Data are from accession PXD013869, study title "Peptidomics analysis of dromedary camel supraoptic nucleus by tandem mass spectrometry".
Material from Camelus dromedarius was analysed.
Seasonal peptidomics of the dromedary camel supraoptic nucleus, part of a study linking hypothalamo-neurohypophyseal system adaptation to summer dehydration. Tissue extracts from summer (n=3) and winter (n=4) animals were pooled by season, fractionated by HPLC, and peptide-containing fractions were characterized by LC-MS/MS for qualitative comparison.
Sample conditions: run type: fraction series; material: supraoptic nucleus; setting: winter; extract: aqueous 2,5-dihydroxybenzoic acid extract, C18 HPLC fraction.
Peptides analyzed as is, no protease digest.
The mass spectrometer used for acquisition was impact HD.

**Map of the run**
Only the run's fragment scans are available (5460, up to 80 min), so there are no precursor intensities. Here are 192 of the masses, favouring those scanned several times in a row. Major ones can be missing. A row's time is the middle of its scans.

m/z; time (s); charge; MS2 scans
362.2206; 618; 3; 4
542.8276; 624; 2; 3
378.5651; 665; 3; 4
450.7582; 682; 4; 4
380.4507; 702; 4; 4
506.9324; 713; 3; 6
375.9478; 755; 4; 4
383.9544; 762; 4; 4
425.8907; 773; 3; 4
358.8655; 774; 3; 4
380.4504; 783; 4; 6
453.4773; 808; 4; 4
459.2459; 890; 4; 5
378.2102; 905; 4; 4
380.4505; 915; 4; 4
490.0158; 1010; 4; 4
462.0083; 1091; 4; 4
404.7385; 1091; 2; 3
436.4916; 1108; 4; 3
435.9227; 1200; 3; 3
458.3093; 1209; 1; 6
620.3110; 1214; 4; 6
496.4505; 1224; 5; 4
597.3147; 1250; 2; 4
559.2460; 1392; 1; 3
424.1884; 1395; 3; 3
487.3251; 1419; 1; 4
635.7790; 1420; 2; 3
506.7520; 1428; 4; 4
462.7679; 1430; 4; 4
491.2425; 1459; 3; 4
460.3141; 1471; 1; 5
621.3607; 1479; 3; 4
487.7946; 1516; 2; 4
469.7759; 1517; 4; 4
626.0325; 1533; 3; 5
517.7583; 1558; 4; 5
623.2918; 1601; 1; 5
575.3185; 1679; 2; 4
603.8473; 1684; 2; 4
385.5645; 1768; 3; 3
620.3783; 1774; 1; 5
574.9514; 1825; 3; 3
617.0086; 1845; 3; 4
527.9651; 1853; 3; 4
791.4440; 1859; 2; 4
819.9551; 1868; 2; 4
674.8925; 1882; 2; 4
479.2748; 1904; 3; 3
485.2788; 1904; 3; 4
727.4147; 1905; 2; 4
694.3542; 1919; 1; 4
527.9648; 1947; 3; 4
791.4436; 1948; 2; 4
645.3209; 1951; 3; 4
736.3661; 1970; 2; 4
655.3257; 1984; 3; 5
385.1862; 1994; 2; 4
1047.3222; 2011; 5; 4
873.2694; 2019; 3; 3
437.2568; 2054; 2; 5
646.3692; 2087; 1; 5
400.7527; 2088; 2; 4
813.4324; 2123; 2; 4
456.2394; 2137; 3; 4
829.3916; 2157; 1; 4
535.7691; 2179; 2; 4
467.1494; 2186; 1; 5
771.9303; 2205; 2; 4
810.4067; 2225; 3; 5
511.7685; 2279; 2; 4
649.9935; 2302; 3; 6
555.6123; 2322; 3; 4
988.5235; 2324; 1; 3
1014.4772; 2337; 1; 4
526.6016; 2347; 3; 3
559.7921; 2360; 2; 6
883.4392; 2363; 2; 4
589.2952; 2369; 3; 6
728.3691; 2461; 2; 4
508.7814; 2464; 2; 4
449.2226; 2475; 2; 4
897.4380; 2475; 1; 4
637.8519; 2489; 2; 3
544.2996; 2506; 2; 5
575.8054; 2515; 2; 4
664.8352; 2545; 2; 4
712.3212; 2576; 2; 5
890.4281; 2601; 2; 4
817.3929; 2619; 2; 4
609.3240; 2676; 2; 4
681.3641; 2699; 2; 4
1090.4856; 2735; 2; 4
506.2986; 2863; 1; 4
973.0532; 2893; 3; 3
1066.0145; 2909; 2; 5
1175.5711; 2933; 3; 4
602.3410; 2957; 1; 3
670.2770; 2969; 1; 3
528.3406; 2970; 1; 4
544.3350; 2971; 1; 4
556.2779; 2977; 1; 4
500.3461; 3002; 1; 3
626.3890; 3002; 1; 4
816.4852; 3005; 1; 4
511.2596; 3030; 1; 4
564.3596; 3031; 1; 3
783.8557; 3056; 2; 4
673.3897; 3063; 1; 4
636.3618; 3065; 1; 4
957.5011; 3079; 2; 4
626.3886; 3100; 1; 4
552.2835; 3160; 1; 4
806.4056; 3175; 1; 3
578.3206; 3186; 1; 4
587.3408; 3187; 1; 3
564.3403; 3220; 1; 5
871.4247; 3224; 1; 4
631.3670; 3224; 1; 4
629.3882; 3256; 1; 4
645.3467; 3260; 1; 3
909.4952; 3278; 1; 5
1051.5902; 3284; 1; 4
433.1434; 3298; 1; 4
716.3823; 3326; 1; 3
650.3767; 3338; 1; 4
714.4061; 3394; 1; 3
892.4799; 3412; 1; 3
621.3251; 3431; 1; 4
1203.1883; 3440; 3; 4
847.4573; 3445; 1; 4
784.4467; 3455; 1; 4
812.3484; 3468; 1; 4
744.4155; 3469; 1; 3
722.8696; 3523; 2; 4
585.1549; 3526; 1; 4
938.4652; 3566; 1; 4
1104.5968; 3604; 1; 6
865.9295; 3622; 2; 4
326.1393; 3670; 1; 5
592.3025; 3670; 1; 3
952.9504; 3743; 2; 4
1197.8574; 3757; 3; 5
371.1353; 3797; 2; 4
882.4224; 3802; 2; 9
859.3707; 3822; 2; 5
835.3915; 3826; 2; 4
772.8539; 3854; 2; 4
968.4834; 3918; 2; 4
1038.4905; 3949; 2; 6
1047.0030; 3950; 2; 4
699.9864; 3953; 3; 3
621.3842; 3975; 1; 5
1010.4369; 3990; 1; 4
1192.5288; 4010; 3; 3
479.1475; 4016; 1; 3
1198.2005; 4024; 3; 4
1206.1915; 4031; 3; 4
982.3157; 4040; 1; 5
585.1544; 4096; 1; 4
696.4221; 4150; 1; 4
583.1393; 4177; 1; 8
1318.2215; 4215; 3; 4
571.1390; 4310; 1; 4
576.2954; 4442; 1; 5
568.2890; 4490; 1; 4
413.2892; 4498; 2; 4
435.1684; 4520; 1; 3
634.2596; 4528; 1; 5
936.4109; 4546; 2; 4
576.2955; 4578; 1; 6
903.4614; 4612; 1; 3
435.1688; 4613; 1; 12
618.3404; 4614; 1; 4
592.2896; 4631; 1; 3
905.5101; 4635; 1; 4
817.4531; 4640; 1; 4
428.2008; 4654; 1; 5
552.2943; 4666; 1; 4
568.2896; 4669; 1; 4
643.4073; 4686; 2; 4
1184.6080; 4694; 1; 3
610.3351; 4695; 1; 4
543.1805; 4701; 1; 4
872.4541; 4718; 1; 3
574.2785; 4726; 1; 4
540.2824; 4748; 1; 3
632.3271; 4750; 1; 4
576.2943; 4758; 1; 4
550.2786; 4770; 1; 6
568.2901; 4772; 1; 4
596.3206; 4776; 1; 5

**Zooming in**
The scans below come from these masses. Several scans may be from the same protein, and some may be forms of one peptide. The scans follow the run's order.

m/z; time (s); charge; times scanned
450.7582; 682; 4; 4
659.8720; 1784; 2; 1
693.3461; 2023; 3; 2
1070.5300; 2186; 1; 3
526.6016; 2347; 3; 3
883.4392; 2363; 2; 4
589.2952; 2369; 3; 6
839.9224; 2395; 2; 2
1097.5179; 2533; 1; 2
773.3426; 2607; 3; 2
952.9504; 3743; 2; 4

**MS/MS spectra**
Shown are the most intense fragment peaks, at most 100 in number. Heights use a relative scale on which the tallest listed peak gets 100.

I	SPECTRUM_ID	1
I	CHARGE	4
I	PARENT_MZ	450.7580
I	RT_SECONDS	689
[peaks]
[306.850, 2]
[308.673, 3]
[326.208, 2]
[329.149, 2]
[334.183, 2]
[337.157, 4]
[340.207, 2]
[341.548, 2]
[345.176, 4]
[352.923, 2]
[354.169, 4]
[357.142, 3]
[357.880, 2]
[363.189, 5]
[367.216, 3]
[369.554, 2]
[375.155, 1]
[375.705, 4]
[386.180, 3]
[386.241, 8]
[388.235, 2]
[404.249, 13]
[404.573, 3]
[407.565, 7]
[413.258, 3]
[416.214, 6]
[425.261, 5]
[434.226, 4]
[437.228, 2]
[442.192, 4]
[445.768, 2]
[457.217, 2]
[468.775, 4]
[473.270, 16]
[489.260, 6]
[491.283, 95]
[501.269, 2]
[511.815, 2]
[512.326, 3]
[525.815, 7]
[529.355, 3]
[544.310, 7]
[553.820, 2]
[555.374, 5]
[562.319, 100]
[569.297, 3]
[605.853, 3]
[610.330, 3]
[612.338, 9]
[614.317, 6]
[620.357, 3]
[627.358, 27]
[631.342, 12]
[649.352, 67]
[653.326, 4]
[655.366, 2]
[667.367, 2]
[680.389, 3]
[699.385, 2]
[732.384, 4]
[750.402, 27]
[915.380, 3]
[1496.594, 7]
Labelled peaks:
  404.25 y3
  491.28 y4
  562.32 y5
  649.35 y6
  750.40 y7
  375.71 y7^2
  413.26 b7^2
  525.82 b9^2
  655.37 b12^2
  386.24 y3-18
  473.27 y4-18
  544.31 y5-18
  631.34 y6-18
  732.38 y7-18
  680.39 b6-17
  340.21 b6-18^2
  345.18 int. SEK
  416.21 int. ASEK
Best candidate: EAARRIKPQTSASEKK
Reliability: 90%
Protein: Peroxiredoxin-like 2A (Cadr_000009044, A0A5N4DKZ2)

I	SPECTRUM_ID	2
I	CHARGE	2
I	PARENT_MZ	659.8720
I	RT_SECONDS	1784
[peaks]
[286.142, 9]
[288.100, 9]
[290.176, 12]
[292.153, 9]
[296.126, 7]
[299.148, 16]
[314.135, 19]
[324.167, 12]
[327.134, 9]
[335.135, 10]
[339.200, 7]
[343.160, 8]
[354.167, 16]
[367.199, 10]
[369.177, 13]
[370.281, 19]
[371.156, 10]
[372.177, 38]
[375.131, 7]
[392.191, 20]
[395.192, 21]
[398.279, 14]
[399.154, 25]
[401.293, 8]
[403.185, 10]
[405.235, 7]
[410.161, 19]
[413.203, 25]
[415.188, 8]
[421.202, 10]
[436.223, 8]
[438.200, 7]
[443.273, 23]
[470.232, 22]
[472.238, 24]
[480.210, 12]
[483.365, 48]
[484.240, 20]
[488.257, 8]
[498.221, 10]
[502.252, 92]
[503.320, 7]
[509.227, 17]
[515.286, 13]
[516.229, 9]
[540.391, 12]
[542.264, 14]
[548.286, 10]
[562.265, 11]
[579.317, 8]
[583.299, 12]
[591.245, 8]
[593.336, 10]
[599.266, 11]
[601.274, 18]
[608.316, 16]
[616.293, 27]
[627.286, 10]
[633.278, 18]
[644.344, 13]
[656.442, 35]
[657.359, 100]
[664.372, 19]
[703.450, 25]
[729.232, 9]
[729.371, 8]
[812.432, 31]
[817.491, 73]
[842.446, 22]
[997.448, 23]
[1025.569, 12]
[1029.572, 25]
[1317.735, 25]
Labelled peaks:
  502.25 y5
  616.29 y6
  370.28 b3
  483.37 b4
  540.39 b5
  703.45 b6
  817.49 b7
  1029.57 b9
  515.29 b9^2
  484.24 y5-18
  599.27 y6-17
  296.13 int. PDT-18
  314.14 int. PDT
  335.14 int. GYN
  413.20 int. PDTV
Best candidate: IKKIGYNPDTVA
Reliability: 99%
Protein: Elongation factor 1-alpha (Cadr_000030707, A0A5N4BZH2)

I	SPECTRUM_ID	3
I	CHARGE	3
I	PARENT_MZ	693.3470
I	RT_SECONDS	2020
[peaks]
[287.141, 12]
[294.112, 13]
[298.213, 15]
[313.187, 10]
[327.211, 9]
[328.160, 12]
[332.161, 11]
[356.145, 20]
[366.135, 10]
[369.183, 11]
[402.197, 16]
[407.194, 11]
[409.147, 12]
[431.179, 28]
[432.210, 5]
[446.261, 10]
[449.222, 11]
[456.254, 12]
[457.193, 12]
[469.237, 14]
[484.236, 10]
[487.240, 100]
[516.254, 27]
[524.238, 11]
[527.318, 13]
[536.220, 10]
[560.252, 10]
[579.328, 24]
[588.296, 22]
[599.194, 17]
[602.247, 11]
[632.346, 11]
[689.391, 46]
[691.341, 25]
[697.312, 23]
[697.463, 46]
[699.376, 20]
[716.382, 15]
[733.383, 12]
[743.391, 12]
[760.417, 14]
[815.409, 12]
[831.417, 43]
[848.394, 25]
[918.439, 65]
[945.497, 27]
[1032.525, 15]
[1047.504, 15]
Labelled peaks:
  487.24 y4
  588.30 y5
  716.38 y6
  831.42 y7
  918.44 y8
  632.35 b6
  760.42 b7
  945.50 b10
  1032.53 b11
  469.24 y4-18
  743.39 b7-17
  356.15 int. PEE
  432.21 int. SDKT
  457.19 int. TPEE
Best candidate: IASGFRQGGASQSDKTPEEL
Reliability: 90%
Protein: Solute carrier family 2, facilitated glucose transporter member 1 (Cadr_000013761, A0A5N4DD46)

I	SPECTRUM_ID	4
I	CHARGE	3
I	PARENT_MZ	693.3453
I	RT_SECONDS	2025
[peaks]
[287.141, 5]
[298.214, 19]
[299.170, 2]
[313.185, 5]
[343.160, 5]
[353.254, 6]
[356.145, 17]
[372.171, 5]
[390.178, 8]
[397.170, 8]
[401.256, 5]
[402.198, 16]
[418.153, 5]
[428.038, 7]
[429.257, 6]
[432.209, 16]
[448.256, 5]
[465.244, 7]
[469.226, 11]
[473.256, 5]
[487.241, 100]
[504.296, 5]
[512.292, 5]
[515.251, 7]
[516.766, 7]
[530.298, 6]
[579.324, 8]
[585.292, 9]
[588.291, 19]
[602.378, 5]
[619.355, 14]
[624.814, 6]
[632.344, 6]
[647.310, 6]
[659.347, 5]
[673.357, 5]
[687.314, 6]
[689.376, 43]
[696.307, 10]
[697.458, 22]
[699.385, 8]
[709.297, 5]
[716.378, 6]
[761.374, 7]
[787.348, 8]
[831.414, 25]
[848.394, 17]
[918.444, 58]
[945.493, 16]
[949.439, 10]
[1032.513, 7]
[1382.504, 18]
Same precursor as scan 3 and at about the same time. Shared peaks include that scan's b6, b10, b11, y4, y5, y6, y7 and y8.
Labelled peaks:
  487.24 y4
  588.29 y5
  716.38 y6
  831.41 y7
  918.44 y8
  632.34 b6
  945.49 b10
  473.26 b10^2
  1032.51 b11
  516.77 b11^2
  372.17 y3-18
  469.23 y4-18
  356.15 int. PEE
  432.21 int. SDKT
Best candidate: IASGFRQGGASQSDKTPEEL
Reliability: 90%
Protein: Solute carrier family 2, facilitated glucose transporter member 1 (Cadr_000013761, A0A5N4DD46)

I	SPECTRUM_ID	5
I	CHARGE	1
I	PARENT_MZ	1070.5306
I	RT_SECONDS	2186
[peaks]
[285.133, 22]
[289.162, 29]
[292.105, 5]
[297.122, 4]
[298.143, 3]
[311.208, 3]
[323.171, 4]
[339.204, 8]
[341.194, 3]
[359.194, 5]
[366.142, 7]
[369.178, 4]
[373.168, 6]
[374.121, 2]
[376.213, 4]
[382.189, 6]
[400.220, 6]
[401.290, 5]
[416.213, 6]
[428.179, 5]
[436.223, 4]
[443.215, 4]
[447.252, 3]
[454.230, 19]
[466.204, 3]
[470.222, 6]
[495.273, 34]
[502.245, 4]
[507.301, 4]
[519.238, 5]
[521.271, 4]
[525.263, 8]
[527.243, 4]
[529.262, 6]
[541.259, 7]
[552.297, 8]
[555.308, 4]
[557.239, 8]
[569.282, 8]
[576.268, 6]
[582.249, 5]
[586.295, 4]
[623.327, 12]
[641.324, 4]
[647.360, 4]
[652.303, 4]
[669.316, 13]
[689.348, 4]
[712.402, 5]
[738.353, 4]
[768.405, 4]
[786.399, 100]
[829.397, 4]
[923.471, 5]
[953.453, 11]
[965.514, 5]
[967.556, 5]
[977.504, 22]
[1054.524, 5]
Labelled peaks:
  519.24 y5
  576.27 y6
  689.35 y7
  786.40 y8
  923.47 y9
  285.13 b2
  382.19 b3
  495.27 b4
  552.30 b5
  623.33 b6
  738.35 b7
  953.45 b9
  339.20 int. PLGA
  454.23 int. PLGAD
  541.26 int. PLGADS
Best candidate: FHPLGADSQV
Reliability: 99%
Protein: Solute carrier family 2, facilitated glucose transporter member 1 (Cadr_000013761, A0A5N4DD46)

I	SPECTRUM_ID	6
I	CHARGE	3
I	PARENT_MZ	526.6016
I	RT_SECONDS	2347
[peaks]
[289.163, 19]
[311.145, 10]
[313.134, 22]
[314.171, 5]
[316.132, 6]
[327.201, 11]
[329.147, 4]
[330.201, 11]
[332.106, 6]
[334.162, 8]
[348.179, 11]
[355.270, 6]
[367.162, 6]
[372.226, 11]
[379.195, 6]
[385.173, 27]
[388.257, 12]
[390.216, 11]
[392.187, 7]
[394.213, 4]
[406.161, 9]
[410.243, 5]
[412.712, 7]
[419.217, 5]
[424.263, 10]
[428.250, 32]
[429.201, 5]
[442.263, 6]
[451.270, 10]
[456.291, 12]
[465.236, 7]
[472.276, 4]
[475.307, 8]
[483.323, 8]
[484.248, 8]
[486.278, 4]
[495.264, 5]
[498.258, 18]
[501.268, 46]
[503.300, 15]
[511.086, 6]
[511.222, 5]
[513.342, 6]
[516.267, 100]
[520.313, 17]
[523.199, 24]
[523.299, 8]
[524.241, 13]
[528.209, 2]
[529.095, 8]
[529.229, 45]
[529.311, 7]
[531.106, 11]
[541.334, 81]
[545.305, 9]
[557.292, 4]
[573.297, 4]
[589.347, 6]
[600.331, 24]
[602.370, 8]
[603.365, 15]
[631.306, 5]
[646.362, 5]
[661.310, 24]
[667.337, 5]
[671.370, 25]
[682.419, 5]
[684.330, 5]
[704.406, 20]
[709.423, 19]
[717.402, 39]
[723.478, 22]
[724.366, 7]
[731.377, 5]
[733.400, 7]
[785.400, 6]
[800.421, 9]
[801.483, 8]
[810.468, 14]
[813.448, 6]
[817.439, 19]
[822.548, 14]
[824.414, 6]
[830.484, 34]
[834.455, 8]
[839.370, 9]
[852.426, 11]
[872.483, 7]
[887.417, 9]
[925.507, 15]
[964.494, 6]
Labelled peaks:
  372.23 y3
  501.27 y4
  600.33 y5
  671.37 y6
  800.42 y7
  406.16 b3
  631.31 b5
  484.25 y4-17
  465.24 y8-18^2
Best candidate: FEEPKFEAVEKPQ
Reliability: 90%
Protein: ATP synthase peripheral stalk subunit F6, mitochondrial (Cadr_000001018, A0A5N4EK76)

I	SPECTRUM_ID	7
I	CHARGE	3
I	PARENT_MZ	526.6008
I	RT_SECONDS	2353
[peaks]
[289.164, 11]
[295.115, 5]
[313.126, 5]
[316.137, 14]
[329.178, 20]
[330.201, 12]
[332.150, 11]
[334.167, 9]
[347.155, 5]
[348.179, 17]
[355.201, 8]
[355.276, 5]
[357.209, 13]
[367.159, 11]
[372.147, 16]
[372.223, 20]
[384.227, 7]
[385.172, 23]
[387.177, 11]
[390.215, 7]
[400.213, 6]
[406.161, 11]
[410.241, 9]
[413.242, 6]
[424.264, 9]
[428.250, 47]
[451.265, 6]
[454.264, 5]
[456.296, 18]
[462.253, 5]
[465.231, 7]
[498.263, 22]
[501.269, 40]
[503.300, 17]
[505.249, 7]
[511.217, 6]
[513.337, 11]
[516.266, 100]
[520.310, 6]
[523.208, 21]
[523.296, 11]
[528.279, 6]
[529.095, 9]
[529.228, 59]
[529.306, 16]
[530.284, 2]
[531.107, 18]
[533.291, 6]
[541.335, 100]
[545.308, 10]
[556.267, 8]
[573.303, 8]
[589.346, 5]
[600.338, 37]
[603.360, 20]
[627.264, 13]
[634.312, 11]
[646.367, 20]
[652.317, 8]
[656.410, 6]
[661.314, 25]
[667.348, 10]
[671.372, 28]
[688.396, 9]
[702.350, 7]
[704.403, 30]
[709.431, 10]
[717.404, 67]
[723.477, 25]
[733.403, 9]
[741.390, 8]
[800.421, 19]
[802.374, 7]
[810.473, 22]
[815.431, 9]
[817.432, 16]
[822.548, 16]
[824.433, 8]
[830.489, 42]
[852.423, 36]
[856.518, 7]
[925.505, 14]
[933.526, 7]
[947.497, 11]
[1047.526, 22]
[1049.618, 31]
Same precursor as scan 6 and at about the same time. Recurring here: scan 6's b3, y3, y4, y5, y6 and y7.
Labelled peaks:
  372.22 y3
  501.27 y4
  600.34 y5
  671.37 y6
  800.42 y7
  947.50 y8
  406.16 b3
  355.20 y3-17
  465.23 y8-18^2
Best candidate: FEEPKFEAVEKPQ
Reliability: 90%
Protein: ATP synthase peripheral stalk subunit F6, mitochondrial (Cadr_000001018, A0A5N4EK76)

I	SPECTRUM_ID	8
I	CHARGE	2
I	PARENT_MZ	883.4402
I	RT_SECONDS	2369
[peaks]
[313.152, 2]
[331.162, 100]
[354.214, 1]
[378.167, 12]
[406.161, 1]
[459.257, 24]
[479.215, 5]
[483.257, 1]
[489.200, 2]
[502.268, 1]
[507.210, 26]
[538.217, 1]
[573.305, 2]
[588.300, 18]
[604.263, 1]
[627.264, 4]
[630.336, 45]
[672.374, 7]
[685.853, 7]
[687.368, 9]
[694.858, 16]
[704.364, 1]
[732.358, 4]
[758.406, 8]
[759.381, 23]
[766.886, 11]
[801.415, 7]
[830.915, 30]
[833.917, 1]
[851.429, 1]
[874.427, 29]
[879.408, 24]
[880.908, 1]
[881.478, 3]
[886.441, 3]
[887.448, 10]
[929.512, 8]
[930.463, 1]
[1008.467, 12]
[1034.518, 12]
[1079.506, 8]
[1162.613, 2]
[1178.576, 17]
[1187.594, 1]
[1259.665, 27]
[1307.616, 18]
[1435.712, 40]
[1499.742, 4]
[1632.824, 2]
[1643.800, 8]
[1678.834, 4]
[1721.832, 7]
Labelled peaks:
  331.16 y3
  459.26 y4
  588.30 y5
  687.37 y6
  758.41 y7
  887.45 y8
  1034.52 y9
  1162.61 y10
  1259.67 y11
  630.34 y11^2
  694.86 y12^2
  759.38 y13^2
  378.17 b3
  507.21 b4
  604.26 b5
  732.36 b6
  1008.47 b8
  1079.51 b9
  1178.58 b10
  1307.62 b11
  1435.71 b12
  766.89 b13^2
  830.92 b14^2
  313.15 y3-18
  685.85 y12-18^2
  1499.74 y13-18
  489.20 b4-18
  1643.80 b14-17
  479.22 a4
  704.36 a6
  874.43 p-18^2
  354.21 int. KPQ
  406.16 int. FEE
  483.26 int. EKPQ
  502.27 int. EPKF
  573.31 int. PKFEA
  672.37 int. PKFEAV
Best candidate: TFEEPKFEAVEKPQS
Reliability: 99%
Protein: ATP synthase peripheral stalk subunit F6, mitochondrial (Cadr_000001018, A0A5N4EK76)

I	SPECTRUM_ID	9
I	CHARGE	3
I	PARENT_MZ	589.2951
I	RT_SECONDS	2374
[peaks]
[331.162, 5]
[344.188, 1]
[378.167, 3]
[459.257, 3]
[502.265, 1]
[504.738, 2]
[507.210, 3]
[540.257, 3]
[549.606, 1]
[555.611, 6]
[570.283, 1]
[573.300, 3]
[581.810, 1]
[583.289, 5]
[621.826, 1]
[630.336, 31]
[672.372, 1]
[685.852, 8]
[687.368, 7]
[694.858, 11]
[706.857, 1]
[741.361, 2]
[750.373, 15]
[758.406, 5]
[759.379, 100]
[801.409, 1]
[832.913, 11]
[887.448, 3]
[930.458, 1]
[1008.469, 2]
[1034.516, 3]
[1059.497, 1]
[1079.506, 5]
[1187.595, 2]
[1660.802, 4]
The same neutral mass as scan 8, in a different charge state and at about the same time. The peaks in common include that scan's y4, y6, y7, y8, y9, y11^2, y12^2 and y13^2.
Labelled peaks:
  331.16 y3
  459.26 y4
  687.37 y6
  344.19 y6^2
  758.41 y7
  887.45 y8
  1034.52 y9
  581.81 y10^2
  630.34 y11^2
  694.86 y12^2
  759.38 y13^2
  832.91 y14^2
  555.61 y14^3
  378.17 b3
  507.21 b4
  1008.47 b8
  504.74 b8^2
  1079.51 b9
  540.26 b9^2
  573.30 y10-17^2
  621.83 y11-17^2
  685.85 y12-18^2
  750.37 y13-18^2
  583.29 p-18^3
  502.27 int. EPKF
  672.37 int. PKFEAV
Best candidate: TFEEPKFEAVEKPQS
Reliability: 99%
Protein: ATP synthase peripheral stalk subunit F6, mitochondrial (Cadr_000001018, A0A5N4EK76)

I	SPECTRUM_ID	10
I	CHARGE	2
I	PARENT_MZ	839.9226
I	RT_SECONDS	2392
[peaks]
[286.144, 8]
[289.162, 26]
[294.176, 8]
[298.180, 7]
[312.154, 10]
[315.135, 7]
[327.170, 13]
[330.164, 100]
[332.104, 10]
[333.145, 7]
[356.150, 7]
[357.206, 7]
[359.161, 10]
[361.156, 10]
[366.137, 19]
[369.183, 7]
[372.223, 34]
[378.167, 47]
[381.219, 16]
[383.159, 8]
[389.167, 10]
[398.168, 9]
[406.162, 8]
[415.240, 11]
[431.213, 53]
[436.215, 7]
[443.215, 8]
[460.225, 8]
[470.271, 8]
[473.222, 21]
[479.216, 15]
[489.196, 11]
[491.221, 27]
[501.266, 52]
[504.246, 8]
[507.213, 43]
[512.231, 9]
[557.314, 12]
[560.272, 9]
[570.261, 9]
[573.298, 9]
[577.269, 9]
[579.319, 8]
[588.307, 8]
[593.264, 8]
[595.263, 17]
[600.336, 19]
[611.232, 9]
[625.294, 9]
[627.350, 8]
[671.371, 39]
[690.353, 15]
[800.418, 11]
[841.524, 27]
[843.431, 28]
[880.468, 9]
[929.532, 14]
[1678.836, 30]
Compared with scan 9, the neutral mass is about 87.03 Da lighter. Shared peaks include that scan's b3 and b4. Shifted by that mass: scan 9's y4 to 372.22 (y3 here), y6 to 600.34 (y5 here), y7 to 671.37 (y6 here), y8 to 800.42 (y7 here).
Labelled peaks:
  372.22 y3
  501.27 y4
  600.34 y5
  671.37 y6
  800.42 y7
  378.17 b3
  507.21 b4
  489.20 b4-18
  431.21 b7-18^2
  479.22 a4
  1678.84 p
  406.16 int. FEE
Best candidate: TFEEPKFEAVEKPQ
Reliability: 99%
Protein: ATP synthase peripheral stalk subunit F6, mitochondrial (Cadr_000001018, A0A5N4EK76)

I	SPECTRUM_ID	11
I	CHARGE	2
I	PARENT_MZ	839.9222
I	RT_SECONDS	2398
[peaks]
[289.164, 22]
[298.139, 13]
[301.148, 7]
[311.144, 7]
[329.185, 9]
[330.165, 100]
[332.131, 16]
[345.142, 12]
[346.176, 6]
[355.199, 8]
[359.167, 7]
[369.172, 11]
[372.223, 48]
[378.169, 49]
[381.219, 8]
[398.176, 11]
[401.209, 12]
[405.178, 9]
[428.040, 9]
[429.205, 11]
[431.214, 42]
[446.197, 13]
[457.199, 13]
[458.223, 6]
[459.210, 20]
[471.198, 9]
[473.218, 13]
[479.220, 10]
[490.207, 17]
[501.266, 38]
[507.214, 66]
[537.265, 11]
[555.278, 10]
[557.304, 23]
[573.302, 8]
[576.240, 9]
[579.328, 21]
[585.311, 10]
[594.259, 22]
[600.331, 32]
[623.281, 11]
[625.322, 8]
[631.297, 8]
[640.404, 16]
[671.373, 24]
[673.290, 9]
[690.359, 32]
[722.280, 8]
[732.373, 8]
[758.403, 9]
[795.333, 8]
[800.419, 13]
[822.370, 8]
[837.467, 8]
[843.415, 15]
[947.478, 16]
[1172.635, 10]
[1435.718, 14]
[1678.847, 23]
Same precursor as scan 10 and at about the same time. Recurring here: that scan's b3, b4, y3, y4, y5, y6 and y7.
Labelled peaks:
  372.22 y3
  501.27 y4
  600.33 y5
  671.37 y6
  800.42 y7
  947.48 y8
  1172.64 y10
  378.17 b3
  507.21 b4
  1435.72 b12
  355.20 y3-17
  431.21 b7-18^2
  1678.85 p
  573.30 int. PKFEA
Best candidate: TFEEPKFEAVEKPQ
Reliability: 99%
Protein: ATP synthase peripheral stalk subunit F6, mitochondrial (Cadr_000001018, A0A5N4EK76)

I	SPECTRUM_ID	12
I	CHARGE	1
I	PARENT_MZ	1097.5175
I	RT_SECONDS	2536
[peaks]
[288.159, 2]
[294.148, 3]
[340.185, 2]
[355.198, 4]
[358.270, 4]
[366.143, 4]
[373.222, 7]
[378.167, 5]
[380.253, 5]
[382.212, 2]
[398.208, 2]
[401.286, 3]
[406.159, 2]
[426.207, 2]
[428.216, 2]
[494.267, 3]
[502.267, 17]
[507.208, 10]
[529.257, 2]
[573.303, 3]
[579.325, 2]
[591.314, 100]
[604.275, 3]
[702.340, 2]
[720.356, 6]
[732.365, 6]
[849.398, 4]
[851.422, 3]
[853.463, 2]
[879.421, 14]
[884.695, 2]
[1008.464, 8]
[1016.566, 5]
Relative to scan 11, this peptide measures about 581.32 Da lighter. Recurring here: that scan's b3 and b4. Shifted by that mass: scan 11's y10 to 591.31 (y5 here).
Labelled peaks:
  494.27 y4
  591.31 y5
  720.36 y6
  849.40 y7
  378.17 b3
  507.21 b4
  732.37 b6
  879.42 b7
  1008.46 b8
  573.30 y5-18
  702.34 y6-18
  355.20 int. EPK
  373.22 int. PKF
  406.16 int. FEE
  502.27 int. EPKF
Best candidate: TFEEPKFEA
Reliability: 99%
Protein: ATP synthase peripheral stalk subunit F6, mitochondrial (Cadr_000001018, A0A5N4EK76)

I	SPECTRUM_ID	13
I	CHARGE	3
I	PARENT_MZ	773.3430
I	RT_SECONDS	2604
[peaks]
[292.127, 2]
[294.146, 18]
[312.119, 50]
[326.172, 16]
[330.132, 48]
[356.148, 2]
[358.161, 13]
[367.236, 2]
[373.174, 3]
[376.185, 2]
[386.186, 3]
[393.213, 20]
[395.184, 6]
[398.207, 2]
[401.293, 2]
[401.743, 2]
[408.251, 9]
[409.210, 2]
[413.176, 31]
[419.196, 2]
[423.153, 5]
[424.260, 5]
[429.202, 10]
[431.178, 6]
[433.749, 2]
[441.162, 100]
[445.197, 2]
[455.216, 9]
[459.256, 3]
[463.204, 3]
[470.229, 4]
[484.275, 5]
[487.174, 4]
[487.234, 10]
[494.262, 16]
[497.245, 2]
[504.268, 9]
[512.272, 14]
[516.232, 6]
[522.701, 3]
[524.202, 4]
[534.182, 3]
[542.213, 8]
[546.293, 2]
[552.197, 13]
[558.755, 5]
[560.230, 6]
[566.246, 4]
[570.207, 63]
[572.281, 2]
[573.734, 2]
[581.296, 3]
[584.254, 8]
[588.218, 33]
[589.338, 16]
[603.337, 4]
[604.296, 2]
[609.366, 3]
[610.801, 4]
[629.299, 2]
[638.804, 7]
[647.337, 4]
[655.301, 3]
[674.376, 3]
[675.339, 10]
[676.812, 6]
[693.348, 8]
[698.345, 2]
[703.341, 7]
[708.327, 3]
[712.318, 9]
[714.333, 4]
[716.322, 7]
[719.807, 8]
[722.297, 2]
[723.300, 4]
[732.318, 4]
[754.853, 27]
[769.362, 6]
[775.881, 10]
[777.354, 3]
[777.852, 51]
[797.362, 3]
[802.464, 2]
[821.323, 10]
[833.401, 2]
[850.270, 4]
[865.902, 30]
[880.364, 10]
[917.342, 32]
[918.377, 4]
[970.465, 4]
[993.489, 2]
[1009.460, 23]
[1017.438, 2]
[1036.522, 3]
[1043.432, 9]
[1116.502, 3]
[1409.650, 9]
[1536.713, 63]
Labelled peaks:
  504.27 y4
  603.34 y5
  674.38 y6
  802.46 y7
  401.74 y7^2
  459.26 y8^2
  638.80 y11^2
  865.90 y15^2
  330.13 b3
  588.22 b5
  358.16 y3-18
  487.23 y4-17
  312.12 b3-18
  441.16 b4-18
  570.21 b5-18
  326.17 int. PDL
  356.15 int. EEP
  373.17 int. KDE
  455.22 int. EPDL
Best candidate: EEAEEPDLEEDDDKAVKDEL
Reliability: 90%
Protein: Protein disulfide-isomerase (Cadr_000019957, A0A5N4D3K2)

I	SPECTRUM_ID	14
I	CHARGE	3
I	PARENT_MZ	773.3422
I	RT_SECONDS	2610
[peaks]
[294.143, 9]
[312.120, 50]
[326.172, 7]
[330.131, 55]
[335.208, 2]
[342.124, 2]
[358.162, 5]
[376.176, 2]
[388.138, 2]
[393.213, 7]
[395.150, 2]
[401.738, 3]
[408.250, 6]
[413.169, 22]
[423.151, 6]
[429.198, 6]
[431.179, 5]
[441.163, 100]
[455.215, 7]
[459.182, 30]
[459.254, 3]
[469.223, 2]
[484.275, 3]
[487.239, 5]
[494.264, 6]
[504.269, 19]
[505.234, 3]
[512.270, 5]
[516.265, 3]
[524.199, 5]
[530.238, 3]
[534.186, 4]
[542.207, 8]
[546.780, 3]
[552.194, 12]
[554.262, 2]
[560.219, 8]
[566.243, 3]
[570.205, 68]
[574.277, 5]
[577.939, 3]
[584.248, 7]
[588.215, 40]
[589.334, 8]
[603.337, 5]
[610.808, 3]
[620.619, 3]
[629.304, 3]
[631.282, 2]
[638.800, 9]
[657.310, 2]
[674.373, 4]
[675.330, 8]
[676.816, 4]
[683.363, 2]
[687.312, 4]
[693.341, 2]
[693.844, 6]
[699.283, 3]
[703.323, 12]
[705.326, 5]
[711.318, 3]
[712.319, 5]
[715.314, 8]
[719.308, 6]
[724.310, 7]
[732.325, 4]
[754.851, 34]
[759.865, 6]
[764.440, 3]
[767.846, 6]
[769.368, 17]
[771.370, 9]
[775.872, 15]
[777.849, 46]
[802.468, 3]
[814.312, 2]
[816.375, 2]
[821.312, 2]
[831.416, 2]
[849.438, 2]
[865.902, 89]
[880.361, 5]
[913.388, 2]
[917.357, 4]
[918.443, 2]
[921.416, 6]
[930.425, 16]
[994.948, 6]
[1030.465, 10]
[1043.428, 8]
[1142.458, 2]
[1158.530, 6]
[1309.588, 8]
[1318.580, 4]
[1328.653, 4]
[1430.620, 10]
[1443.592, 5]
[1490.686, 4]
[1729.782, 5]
The same precursor as scan 13 and at about the same time. Recurring here: that scan's y4, y5, y6, y7, y7^2, y8^2, y11^2 and y15^2.
Labelled peaks:
  376.18 y3
  504.27 y4
  603.34 y5
  674.37 y6
  802.47 y7
  401.74 y7^2
  459.25 y8^2
  574.28 y10^2
  638.80 y11^2
  703.32 y12^2
  759.87 y13^2
  865.90 y15^2
  930.43 y16^2
  994.95 y17^2
  1030.47 y18^2
  687.31 y18^3
  330.13 b3
  588.22 b5
  913.39 b8
  358.16 y3-18
  487.24 y4-17
  921.42 y16-18^2
  312.12 b3-18
  441.16 b4-18
  570.21 b5-18
  814.31 b14-17^2
  560.22 a5
  326.17 int. PDL
  455.22 int. EPDL
  699.28 int. PDLEED
Best candidate: EEAEEPDLEEDDDKAVKDEL
Reliability: 99%
Protein: Protein disulfide-isomerase (Cadr_000019957, A0A5N4D3K2)

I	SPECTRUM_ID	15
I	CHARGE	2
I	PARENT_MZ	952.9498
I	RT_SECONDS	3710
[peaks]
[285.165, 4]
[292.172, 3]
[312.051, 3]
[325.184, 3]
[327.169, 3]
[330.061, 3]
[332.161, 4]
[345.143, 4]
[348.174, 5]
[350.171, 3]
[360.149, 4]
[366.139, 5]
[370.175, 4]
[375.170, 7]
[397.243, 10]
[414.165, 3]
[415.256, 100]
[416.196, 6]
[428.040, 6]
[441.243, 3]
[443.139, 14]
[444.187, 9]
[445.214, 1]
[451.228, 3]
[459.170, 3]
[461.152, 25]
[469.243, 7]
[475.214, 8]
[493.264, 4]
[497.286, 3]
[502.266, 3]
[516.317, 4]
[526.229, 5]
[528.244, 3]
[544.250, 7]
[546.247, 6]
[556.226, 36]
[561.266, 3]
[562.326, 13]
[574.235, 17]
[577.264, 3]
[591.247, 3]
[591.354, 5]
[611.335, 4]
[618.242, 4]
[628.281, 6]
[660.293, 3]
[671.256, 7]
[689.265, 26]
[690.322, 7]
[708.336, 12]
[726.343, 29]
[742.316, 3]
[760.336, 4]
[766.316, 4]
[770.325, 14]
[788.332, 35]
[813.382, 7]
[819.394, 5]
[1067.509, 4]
Labelled peaks:
  415.26 y4
  562.33 y5
  526.23 b5
  726.34 b7
  813.38 b8
  397.24 y4-18
  708.34 b7-18
  327.17 a3
  332.16 int. FPS
  370.18 int. PGNT
  469.24 int. PGNTV
Best candidate: EQPGNTVSTGQEDFPSVL
Reliability: 90%
Protein: Reticulon (Cadr_000018180, A0A5N4D8B8)

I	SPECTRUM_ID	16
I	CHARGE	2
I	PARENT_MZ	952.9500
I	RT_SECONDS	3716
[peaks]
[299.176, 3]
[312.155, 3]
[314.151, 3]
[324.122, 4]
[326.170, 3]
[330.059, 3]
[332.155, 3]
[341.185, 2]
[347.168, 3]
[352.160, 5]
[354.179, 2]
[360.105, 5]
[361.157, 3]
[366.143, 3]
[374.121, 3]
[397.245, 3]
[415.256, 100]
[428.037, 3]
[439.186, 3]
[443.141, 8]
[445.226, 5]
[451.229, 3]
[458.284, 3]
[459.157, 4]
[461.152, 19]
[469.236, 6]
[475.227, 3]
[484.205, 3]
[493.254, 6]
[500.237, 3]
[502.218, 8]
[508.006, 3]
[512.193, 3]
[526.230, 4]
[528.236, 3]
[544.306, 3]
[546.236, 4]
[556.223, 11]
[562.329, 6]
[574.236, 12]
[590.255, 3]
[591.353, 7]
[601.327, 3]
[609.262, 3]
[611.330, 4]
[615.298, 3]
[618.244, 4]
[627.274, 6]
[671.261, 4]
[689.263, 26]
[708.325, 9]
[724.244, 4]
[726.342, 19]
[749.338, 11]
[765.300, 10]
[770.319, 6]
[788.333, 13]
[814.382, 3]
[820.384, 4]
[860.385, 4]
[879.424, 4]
The same precursor as scan 15 and at about the same time. Shared peaks include scan 15's b5, b7, y4 and y5.
Labelled peaks:
  415.26 y4
  562.33 y5
  526.23 b5
  627.27 b6
  726.34 b7
  397.25 y4-18
  609.26 b6-18
  708.33 b7-18
Best candidate: EQPGNTVSTGQEDFPSVL
Reliability: 90%
Protein: Reticulon (Cadr_000018180, A0A5N4D8B8)

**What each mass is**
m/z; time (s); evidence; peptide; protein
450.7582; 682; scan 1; EAARRIKPQTSASEKK; Peroxiredoxin-like 2A (A0A5N4DKZ2)
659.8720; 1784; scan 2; IKKIGYNPDTVA; Elongation factor 1-alpha (A0A5N4BZH2)
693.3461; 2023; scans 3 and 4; IASGFRQGGASQSDKTPEEL; Solute carrier family 2, facilitated glucose transporter member 1 (A0A5N4DD46)
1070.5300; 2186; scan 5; FHPLGADSQV; Solute carrier family 2, facilitated glucose transporter member 1 (A0A5N4DD46)
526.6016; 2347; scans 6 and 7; FEEPKFEAVEKPQ; ATP synthase peripheral stalk subunit F6, mitochondrial (A0A5N4EK76)
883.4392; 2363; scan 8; TFEEPKFEAVEKPQS; ATP synthase peripheral stalk subunit F6, mitochondrial (A0A5N4EK76)
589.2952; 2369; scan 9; TFEEPKFEAVEKPQS; ATP synthase peripheral stalk subunit F6, mitochondrial (A0A5N4EK76)
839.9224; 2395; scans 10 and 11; TFEEPKFEAVEKPQ; ATP synthase peripheral stalk subunit F6, mitochondrial (A0A5N4EK76)
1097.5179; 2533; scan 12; TFEEPKFEA; ATP synthase peripheral stalk subunit F6, mitochondrial (A0A5N4EK76)
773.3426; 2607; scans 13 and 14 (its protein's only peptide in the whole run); EEAEEPDLEEDDDKAVKDEL; Protein disulfide-isomerase (A0A5N4D3K2) (rests on one peptide)
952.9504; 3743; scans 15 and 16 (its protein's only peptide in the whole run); EQPGNTVSTGQEDFPSVL; Reticulon (A0A5N4D8B8) (rests on one peptide)

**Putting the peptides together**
- Scans 3, 4 and 5: 2 peptides of Solute carrier family 2, facilitated glucose transporter member 1 (Cadr_000013761, A0A5N4DD46). These scans cover residues 457-486 of its 486 residues.
- Scans 6, 7, 8, 9, 10, 11 and 12: 4 peptides of ATP synthase peripheral stalk subunit F6, mitochondrial (Cadr_000001018, A0A5N4EK76). These scans cover residues 178-192 of its 192 residues.